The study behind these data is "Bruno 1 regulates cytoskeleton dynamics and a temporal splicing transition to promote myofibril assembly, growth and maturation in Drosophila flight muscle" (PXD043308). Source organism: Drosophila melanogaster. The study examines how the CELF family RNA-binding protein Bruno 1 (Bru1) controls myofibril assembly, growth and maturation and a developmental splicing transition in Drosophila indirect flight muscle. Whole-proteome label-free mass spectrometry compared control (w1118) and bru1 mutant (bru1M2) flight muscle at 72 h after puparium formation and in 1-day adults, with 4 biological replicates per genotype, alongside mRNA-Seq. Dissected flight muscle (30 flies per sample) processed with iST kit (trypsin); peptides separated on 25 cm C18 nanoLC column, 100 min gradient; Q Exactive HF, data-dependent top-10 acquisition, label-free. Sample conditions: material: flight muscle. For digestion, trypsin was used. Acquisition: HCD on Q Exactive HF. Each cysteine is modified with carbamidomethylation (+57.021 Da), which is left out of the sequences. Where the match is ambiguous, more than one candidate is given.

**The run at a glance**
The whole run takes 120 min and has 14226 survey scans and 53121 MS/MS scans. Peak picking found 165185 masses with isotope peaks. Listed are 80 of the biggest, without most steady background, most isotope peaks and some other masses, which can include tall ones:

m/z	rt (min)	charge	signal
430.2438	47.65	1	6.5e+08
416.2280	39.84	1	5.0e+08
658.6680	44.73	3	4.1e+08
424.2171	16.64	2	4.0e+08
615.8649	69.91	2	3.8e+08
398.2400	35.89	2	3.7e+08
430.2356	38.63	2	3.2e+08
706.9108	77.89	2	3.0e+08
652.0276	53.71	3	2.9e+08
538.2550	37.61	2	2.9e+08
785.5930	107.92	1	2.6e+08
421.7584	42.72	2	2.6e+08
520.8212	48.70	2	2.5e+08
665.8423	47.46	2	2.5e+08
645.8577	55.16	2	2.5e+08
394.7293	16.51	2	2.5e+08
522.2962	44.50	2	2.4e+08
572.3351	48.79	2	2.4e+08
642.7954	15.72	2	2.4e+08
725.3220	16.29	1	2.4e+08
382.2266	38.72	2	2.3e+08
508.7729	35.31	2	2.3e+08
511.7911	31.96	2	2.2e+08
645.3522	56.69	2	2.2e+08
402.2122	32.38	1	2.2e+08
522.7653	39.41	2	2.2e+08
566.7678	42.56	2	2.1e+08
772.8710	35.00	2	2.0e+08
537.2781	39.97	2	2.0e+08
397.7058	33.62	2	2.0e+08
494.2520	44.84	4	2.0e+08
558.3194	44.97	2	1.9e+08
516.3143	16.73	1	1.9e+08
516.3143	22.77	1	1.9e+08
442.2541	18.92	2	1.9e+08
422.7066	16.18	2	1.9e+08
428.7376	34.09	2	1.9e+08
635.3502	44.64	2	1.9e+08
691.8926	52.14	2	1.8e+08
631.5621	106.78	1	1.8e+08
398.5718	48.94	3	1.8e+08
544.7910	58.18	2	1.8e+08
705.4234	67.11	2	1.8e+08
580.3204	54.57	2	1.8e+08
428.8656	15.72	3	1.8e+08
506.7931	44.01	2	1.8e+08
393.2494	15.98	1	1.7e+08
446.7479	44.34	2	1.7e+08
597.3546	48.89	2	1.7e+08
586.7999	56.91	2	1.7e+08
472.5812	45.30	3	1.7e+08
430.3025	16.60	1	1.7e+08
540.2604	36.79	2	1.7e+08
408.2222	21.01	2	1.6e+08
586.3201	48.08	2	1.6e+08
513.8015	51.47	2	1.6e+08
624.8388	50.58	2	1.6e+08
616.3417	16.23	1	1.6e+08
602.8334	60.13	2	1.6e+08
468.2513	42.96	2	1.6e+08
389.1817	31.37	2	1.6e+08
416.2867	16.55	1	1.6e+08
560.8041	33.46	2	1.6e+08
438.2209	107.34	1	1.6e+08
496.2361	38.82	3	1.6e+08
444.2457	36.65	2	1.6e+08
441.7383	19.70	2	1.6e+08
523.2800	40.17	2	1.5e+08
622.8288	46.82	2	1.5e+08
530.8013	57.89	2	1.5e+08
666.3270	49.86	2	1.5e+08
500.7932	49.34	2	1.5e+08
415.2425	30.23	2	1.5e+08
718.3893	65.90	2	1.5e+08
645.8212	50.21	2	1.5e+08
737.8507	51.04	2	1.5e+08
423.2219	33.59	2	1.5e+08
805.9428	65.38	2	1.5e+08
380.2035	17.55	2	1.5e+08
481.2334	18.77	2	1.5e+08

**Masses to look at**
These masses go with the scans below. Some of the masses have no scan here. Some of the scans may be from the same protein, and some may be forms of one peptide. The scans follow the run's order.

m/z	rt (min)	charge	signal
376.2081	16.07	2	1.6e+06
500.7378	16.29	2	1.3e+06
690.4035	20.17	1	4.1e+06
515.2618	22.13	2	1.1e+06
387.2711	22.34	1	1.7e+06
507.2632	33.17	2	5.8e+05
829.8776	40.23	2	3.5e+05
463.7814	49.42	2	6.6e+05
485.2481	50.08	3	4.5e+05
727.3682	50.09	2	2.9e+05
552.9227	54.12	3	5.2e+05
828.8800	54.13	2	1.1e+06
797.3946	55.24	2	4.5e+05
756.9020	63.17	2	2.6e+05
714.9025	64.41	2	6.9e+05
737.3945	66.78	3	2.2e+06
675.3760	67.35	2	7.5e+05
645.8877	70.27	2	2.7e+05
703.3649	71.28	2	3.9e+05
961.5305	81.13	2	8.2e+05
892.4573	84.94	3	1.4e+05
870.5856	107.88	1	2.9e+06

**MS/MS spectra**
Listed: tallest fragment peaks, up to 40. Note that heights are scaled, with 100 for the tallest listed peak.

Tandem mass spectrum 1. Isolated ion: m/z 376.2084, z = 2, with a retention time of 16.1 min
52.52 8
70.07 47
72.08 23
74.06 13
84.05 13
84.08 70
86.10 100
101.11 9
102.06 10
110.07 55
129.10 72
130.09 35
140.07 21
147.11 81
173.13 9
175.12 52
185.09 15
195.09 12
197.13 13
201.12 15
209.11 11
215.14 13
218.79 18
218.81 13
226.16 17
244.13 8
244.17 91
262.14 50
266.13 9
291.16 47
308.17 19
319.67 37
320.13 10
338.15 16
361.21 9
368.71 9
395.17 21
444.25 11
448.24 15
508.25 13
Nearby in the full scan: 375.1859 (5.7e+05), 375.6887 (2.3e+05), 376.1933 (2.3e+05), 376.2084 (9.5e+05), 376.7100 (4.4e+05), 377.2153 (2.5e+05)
Assignments: 147.11 = y1 +K, 244.17 = y2 +P, 444.25 = y4 +AE, 291.16 = y5 2+ +H, 319.67 = y6 2+ +G, 308.17 = b3 +LGH, 508.25 = b5 +AE, 129.10 = y1-H2O, 130.09 = y1-NH3, 226.16 = y2-H2O, 195.09 = int(GH), 209.11 = int(HA), 266.13 = int(GHA), 338.15 = int(HAE), 395.17 = int(GHAE), 70.07 = immonium P, 84.05 = immonium E-H2O, 84.08 = immonium K-NH3, 86.10 = immonium L/I, 101.11 = immonium K, 102.06 = immonium E, 110.07 = immonium H
Plausible peptides:
* LGHAEPK 99%
Source protein: CG9135 protein (Dmel\CG9135, Q9VMI5)

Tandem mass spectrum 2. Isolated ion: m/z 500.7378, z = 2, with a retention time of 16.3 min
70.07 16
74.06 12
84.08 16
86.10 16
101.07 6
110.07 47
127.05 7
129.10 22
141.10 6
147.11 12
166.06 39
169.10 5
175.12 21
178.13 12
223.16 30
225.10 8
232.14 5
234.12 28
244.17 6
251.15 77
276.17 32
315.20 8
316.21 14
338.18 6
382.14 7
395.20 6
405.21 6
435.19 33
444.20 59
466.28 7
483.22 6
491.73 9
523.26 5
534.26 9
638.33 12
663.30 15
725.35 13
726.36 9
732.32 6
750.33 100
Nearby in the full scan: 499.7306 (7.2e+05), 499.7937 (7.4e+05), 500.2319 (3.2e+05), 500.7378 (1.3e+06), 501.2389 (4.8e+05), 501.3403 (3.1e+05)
Assignments: 175.12 = y1 +R, 276.17 = y2 +T, 405.21 = y3 +E, 663.30 = y5 +EE, 750.33 = y6 +S, 444.20 = y7 2+ +H, 251.15 = b2 +LH, 338.18 = b3 +S, 732.32 = y6-H2O, 435.19 = y7-H2O 2+, 223.16 = a2, 491.73 = p-H2O 2+, 225.10 = int(HS), 74.06 = immonium T, 86.10 = immonium L/I, 110.07 = immonium H
Plausible peptides:
* LHSEEETR 99%
Source protein: Ubiquitin carboxyl-terminal hydrolase 47 (Usp47, Q24574)

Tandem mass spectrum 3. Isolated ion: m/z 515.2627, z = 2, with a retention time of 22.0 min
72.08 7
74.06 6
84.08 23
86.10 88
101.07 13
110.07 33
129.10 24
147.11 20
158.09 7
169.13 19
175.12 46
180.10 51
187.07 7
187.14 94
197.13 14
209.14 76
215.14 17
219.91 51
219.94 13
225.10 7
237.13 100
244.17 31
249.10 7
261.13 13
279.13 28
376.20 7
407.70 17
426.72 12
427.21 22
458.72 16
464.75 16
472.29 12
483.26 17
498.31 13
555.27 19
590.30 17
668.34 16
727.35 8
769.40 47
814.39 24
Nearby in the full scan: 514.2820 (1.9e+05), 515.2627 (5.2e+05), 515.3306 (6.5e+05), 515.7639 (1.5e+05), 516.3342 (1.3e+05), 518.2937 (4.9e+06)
Assignments: 175.12 = y1 +R, 427.21 = y3 +HD, 555.27 = y4 +Q, 668.34 = y5 +L, 769.40 = y6 +T, 458.72 = y7 2+ +M[+15.9949], 261.13 = b2 +LM[+15.9949], 158.09 = y1-NH3, 376.20 = y6-H2O 2+, 426.72 = y7-CH4SO 2+, 197.13 = b2-CH4SO, 483.26 = p-CH4SO 2+, 74.06 = immonium T, 86.10 = immonium L/I, 101.07 = immonium Q, 110.07 = immonium H
Plausible peptides:
* LM[+15.9949]TLQHDR 99%
Source protein: ER membrane protein complex subunit 8/9 homolog (EMC8-9, Q9W1Y1)

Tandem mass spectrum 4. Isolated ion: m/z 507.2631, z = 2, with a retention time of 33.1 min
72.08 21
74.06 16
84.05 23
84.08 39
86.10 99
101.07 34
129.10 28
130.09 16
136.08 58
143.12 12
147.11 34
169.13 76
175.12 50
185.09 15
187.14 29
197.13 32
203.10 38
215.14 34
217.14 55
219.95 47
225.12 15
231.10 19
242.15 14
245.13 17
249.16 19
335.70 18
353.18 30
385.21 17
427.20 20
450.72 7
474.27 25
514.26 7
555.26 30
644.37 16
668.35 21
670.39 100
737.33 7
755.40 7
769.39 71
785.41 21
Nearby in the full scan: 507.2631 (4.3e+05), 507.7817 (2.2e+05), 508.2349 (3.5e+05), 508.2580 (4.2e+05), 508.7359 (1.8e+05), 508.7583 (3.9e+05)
Compared with scan 3, the neutral mass is about 16.00 Da lighter. Shared peaks include that scan's y1, y3, y4, y5 and y6. Shifted by that mass, divided by the ion's charge: scan 3's b2 to 245.13, y7 2+ to 450.72.
Assignments: 175.12 = y1 +R, 427.20 = y3 +HD, 555.26 = y4 +Q, 668.35 = y5 +L, 769.39 = y6 +T, 385.21 = y6 2+, 450.72 = y7 2+ +M, 245.13 = b2 +LM, 217.14 = a2, 74.06 = immonium T, 84.05 = immonium Q-NH3, 86.10 = immonium L/I, 101.07 = immonium Q
Plausible peptides:
* LMTLQHDR 99%
Source protein: ER membrane protein complex subunit 8/9 homolog (EMC8-9, Q9W1Y1)

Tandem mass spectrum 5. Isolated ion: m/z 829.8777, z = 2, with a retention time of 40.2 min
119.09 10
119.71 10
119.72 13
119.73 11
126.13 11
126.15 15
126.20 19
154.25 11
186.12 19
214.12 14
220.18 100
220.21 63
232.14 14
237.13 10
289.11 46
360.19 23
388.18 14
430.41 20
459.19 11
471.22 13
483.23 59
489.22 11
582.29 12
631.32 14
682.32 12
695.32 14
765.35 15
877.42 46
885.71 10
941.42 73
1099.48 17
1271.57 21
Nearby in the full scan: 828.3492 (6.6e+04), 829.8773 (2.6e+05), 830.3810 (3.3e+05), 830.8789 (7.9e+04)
Assignments: 483.23 = y4, 582.29 = y5 +V, 941.42 = y8 +PM[+15.9949]D, 1099.48 = y10 +SA, 1271.57 = y12 +TA, 289.11 = b3 +SSN, 388.18 = b4 +V, 877.42 = y8-CH4SO, 360.19 = a4, 695.32 = int(PM[+15.9949]DVHV)
Plausible peptides:
* SSNVTASAPM[+15.9949]DVHVNN 90%
Source protein: Ubiquitin carboxyl-terminal hydrolase 47 (Usp47, Q24574)

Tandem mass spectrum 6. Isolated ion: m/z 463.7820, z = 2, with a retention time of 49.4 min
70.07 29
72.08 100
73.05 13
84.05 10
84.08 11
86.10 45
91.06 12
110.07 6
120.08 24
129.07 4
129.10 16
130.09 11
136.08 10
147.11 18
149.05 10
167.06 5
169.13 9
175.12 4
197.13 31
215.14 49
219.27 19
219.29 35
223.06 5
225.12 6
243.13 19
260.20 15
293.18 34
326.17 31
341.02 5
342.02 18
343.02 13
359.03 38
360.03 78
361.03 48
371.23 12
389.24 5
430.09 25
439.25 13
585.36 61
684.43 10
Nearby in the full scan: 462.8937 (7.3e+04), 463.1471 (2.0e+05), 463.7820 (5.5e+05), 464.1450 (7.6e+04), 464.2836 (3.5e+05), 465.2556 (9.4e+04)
Assignments: 147.11 = y1 +K, 260.20 = y2 +I, 389.24 = y3 +E, 585.36 = y5 +PV, 293.18 = y5 2+, 684.43 = y6 +V, 243.13 = b2 +EI, 439.25 = b4 +VP, 129.10 = y1-H2O, 130.09 = y1-NH3, 371.23 = y3-H2O, 225.12 = b2-H2O, 215.14 = a2, 169.13 = int(VP-CO), 197.13 = int(VP), 326.17 = int(PVE), 70.07 = immonium P, 72.08 = immonium V, 84.05 = immonium E-H2O, 84.08 = immonium K-NH3, 86.10 = immonium L/I
Plausible peptides:
* EIVPVEIK 99%
Source protein: FI23938p1 (CG9149-RA, T1W0I3)

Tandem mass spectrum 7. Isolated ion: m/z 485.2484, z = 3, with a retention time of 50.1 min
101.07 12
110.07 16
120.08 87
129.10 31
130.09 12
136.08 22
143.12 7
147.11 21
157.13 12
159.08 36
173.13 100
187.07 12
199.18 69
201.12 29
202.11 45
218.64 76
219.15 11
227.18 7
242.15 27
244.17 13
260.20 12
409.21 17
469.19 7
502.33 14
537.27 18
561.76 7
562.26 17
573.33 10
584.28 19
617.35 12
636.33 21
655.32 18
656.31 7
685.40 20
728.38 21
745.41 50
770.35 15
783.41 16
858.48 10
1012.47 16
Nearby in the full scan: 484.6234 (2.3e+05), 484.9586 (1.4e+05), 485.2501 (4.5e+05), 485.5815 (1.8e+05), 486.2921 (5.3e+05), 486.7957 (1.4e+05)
Assignments: 147.11 = y1 +K, 584.28 = y5, 655.32 = y6 +A, 770.35 = y7 +D, 1012.47 = y9 +EL, 201.12 = b2 +SL, 129.10 = y1-H2O, 130.09 = y1-NH3, 561.76 = y10-H2O 2+, 562.26 = y10-NH3 2+, 173.13 = a2, 101.07 = immonium Q, 110.07 = immonium H
Plausible peptides:
* SLIQELDAGDQHK 99%
Source protein: serine--tRNA ligase (SerRS-m, Q9VF85)

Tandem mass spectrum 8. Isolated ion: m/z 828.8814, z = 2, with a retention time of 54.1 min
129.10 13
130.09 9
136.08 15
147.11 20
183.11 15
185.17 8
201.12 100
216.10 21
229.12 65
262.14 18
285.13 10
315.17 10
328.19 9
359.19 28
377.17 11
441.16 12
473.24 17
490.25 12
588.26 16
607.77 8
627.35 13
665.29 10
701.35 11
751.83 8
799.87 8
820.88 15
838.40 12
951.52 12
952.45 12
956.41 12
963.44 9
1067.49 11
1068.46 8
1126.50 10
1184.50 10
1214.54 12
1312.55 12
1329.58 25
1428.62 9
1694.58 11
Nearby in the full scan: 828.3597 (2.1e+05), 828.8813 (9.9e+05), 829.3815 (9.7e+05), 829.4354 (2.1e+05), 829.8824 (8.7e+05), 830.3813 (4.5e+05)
Assignments: 147.11 = y1 +K, 262.14 = y2 +D, 359.19 = y3 +P, 473.24 = y4 +N, 588.26 = y5 +D, 701.35 = y6 +L, 838.40 = y7 +H, 952.45 = y8 +N, 1067.49 = y9 +D, 1214.54 = y10 +F, 607.77 = y10 2+, 1329.58 = y11 +D, 665.29 = y11 2+, 1428.62 = y12 +V, 229.12 = b2 +DL, 328.19 = b3 +V, 956.41 = b8, 1184.50 = b10 +LD, 129.10 = y1-H2O, 130.09 = y1-NH3, 1312.55 = y11-NH3, 201.12 = a2
Plausible peptides:
* DLVDFDNHLDNPDK 99%
Source protein: ER membrane protein complex subunit 8/9 homolog (EMC8-9, Q9W1Y1)

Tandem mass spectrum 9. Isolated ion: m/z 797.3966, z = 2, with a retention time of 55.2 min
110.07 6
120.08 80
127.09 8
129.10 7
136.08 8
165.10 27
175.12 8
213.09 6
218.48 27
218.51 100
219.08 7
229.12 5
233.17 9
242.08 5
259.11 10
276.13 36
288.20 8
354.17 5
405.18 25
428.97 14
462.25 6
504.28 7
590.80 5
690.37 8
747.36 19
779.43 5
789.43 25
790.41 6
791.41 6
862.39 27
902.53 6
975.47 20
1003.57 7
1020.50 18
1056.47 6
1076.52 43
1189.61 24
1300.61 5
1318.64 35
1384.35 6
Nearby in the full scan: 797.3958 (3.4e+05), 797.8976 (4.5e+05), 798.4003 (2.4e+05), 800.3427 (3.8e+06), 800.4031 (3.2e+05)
Assignments: 175.12 = y1 +R, 288.20 = y2 +I, 504.28 = y4 +SE, 747.36 = y6 +QD, 862.39 = y7 +D, 1076.52 = y9 +TL, 1189.61 = y10 +I, 1318.64 = y11 +E, 276.13 = b2 +FQ, 405.18 = b3 +E, 975.47 = b8, 259.11 = b2-NH3, 229.12 = int(LD), 120.08 = immonium F
Plausible peptides:
* FQEITLDQDSEIR 90%
Source protein: Ubiquitin carboxyl-terminal hydrolase 47 (Usp47, Q24574)

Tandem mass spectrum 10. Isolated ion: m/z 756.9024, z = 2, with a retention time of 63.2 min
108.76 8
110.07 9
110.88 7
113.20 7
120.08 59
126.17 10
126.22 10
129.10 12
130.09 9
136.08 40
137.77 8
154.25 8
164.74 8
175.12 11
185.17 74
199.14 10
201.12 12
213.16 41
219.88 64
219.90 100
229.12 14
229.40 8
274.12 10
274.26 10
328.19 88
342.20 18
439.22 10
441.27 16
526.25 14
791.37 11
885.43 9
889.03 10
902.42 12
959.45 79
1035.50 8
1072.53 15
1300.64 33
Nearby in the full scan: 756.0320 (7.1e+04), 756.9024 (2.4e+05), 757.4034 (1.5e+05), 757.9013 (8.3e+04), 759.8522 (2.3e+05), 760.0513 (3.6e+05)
Assignments: 439.22 = y3 +YEK, 526.25 = y4 +S, 902.42 = y7 +TQF, 959.45 = y8 +G, 1072.53 = y9 +I, 1300.64 = y11 +DL, 213.16 = b2 +VI, 328.19 = b3 +D, 441.27 = b4 +L, 129.10 = y1-H2O, 130.09 = y1-NH3, 185.17 = a2, 201.12 = int(ID-CO), 229.12 = int(ID), 342.20 = int(IDL), 120.08 = immonium F, 136.08 = immonium Y
Plausible peptides:
* VIDLIGTQFSYEK 99%
Source protein: Ubiquitin carboxyl-terminal hydrolase 47 (Usp47, Q24574)

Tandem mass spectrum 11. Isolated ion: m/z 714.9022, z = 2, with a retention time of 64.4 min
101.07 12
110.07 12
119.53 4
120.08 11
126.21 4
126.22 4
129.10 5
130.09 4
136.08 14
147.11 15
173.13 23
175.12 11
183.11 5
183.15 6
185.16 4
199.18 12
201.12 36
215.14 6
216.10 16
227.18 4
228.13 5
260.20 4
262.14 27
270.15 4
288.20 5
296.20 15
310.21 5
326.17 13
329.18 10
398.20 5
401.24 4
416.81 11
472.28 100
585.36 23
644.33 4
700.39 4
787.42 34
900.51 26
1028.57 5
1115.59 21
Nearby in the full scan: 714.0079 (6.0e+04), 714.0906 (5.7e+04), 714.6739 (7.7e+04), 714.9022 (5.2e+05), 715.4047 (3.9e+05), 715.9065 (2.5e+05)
Assignments: 147.11 = y1 +K, 262.14 = y2 +D, 472.28 = y4 +PI, 585.36 = y5 +I, 700.39 = y6 +D, 787.42 = y7 +S, 900.51 = y8 +I, 1028.57 = y9 +Q, 1115.59 = y10 +S, 201.12 = b2 +LS, 401.24 = b4 +LS, 129.10 = y1-H2O, 130.09 = y1-NH3, 183.11 = b2-H2O, 296.20 = b3-H2O, 173.13 = a2, 216.10 = int(SQ), 326.17 = int(DIP), 329.18 = int(LSQ), 101.07 = immonium Q
Plausible peptides:
* LSLSQISDIPIDK 99%
Source protein: Ubiquitin carboxyl-terminal hydrolase 47 (Usp47, Q24574)

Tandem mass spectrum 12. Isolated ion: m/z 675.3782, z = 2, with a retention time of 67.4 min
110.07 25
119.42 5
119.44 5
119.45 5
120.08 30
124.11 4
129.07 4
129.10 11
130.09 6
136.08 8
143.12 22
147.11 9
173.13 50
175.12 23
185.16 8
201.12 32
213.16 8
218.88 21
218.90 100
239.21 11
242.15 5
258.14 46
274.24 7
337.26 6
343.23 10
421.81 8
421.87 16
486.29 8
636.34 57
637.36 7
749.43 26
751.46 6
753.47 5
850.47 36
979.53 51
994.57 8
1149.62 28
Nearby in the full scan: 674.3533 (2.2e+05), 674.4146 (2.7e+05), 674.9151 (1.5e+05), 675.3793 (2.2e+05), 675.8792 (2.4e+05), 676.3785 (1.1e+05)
Assignments: none made
Plausible peptides: not identified

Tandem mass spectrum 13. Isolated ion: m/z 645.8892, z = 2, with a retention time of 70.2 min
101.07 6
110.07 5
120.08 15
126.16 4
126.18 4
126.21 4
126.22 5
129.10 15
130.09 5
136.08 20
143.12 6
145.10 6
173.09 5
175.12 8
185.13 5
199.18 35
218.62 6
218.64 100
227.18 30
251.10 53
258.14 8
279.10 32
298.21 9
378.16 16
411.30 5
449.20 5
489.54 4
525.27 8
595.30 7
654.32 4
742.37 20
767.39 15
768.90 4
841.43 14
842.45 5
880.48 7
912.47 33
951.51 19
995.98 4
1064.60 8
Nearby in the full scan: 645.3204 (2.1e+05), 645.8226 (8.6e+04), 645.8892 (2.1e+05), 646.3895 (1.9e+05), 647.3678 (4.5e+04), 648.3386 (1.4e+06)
Assignments: 525.27 = y4, 654.32 = y5 +E, 767.39 = y6 +L, 880.48 = y7 +L, 951.51 = y8 +A, 1064.60 = y9 +I, 227.18 = b2 +LL, 411.30 = b4 +IA, 129.10 = y1-H2O, 130.09 = y1-NH3, 258.14 = y2-NH3, 199.18 = a2, 298.21 = int(LIA), 101.07 = immonium Q, 136.08 = immonium Y
Plausible peptides:
* LLIALLESYQK 99%
Source protein: serine--tRNA ligase (SerRS-m, Q9VF85)

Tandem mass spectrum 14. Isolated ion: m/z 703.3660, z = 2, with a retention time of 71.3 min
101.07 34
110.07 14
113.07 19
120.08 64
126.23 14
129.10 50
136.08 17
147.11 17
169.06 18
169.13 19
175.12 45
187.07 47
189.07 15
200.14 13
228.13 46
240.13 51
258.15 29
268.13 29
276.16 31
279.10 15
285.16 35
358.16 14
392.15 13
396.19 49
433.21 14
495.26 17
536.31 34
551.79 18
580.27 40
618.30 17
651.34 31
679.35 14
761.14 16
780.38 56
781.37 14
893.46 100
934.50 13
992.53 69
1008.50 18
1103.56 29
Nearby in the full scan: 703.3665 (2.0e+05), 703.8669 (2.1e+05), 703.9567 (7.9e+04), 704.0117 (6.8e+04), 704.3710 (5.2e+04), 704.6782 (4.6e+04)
Assignments: 147.11 = y1 +K, 276.16 = y2 +E, 536.31 = y4 +FL, 651.34 = y5 +D, 780.38 = y6 +E, 893.46 = y7 +L, 992.53 = y8 +V, 187.07 = b2 +EG, 129.10 = y1-H2O, 1103.56 = y9-NH3, 551.79 = y9-H2O 2+, 169.06 = b2-H2O, 268.13 = b3-H2O, 396.19 = b4-H2O, 495.26 = b5-H2O, 258.15 = a3, 200.14 = int(VQ-CO), 228.13 = int(VQ), 285.16 = int(GVQ), 358.16 = int(LED), 392.15 = int(EDF), 101.07 = immonium Q, 120.08 = immonium F
Plausible peptides:
* EGVQVLEDFLEK 99%
Source protein: LD23619p (Ude, Q961C4)

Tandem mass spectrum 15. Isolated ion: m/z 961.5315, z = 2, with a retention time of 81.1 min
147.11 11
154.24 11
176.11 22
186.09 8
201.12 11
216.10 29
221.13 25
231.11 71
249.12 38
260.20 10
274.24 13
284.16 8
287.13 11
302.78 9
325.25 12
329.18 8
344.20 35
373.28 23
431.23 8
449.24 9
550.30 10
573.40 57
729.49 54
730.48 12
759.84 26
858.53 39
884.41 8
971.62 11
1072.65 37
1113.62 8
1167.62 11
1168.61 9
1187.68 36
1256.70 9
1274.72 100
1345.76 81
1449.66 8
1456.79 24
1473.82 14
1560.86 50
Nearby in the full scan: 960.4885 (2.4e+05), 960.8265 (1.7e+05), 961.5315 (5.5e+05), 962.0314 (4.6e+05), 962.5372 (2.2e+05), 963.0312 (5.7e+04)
Assignments: 147.11 = y1 +K, 260.20 = y2 +L, 373.28 = y3 +L, 573.40 = y5 +SL, 729.49 = y7 +GV, 858.53 = y8 +E, 971.62 = y9 +L, 1072.65 = y10 +T, 1187.68 = y11 +D, 1274.72 = y12 +S, 1345.76 = y13 +A, 1473.82 = y14 +Q, 1560.86 = y15 +S, 249.12 = b2 +FT, 449.24 = b4 +LS, 1256.70 = y12-H2O, 1456.79 = y14-NH3, 231.11 = b2-H2O, 344.20 = b3-H2O, 431.23 = b4-H2O, 221.13 = a2, 201.12 = int(LS), 216.10 = int(SQ), 287.13 = int(SQA), 329.18 = int(LSQ)
Plausible peptides:
* FTLSQASDTLEGVSLLLK 99%
Source protein: ER membrane protein complex subunit 8/9 homolog (EMC8-9, Q9W1Y1)

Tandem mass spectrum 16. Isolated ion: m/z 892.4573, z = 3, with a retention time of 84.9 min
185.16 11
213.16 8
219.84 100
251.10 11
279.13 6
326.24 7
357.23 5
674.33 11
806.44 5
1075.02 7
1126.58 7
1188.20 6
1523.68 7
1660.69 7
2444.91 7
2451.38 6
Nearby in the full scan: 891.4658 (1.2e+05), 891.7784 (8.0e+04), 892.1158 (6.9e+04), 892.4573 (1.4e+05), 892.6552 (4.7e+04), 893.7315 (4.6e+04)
Assignments: 674.33 = y5, 1523.68 = y13, 1075.02 = y19 2+, 213.16 = b2 +LV, 326.24 = b3 +L, 185.16 = a2
Plausible peptides:
* LVLAAGPVGLMQAACDVAFDYAHQR at M+2 60%
* something unlisted 40%
Source protein: Isovaleryl-CoA dehydrogenase, mitochondrial (Ivd, Q9VSL9), if the peptide is right

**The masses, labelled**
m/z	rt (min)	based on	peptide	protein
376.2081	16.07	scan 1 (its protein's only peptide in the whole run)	LGHAEPK	CG9135 protein (Q9VMI5) (rests on one peptide)
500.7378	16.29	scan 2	LHSEEETR	Usp47
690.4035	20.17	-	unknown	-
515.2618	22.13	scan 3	LM[+15.9949]TLQHDR	EMC8-9
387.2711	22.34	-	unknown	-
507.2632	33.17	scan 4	LMTLQHDR	EMC8-9
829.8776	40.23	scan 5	SSNVTASAPM[+15.9949]DVHVNN	Usp47
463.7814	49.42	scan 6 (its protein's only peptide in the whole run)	EIVPVEIK	FI23938p1 (T1W0I3) (rests on one peptide)
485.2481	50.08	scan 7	SLIQELDAGDQHK	SerRS-m
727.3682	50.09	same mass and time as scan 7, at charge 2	SLIQELDAGDQHK	SerRS-m
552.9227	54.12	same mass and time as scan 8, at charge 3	DLVDFDNHLDNPDK	EMC8-9
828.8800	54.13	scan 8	DLVDFDNHLDNPDK	EMC8-9
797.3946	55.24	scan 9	FQEITLDQDSEIR	Usp47
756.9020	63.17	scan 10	VIDLIGTQFSYEK	Usp47
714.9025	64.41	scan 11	LSLSQISDIPIDK	Usp47
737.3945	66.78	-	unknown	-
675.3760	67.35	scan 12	unknown	-
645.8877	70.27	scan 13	LLIALLESYQK	SerRS-m
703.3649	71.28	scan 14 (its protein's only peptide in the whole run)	EGVQVLEDFLEK	Ude (rests on one peptide)
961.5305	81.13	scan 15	FTLSQASDTLEGVSLLLK	EMC8-9
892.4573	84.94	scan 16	LVLAAGPVGLMQAACDVAFDYAHQR at M+2 (uncertain)	Ivd, if the peptide is right
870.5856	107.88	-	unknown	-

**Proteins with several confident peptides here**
- Scans 2, 5, 9, 10 and 11: 5 peptides of Ubiquitin carboxyl-terminal hydrolase 47 (Usp47, Q24574). These scans cover residues 38-50, 804-811, 1412-1437 and 1541-1556 of its 1556 residues.
- Scans 3, 4, 8 and 15: 3 peptides of ER membrane protein complex subunit 8/9 homolog (EMC8-9, Q9W1Y1). These scans cover residues 121-128, 149-166 and 172-185 of its 203 residues.
- Scans 7 and 13: 2 peptides of serine--tRNA ligase (SerRS-m, Q9VF85). These scans cover residues 62-74 and 370-380 of its 417 residues.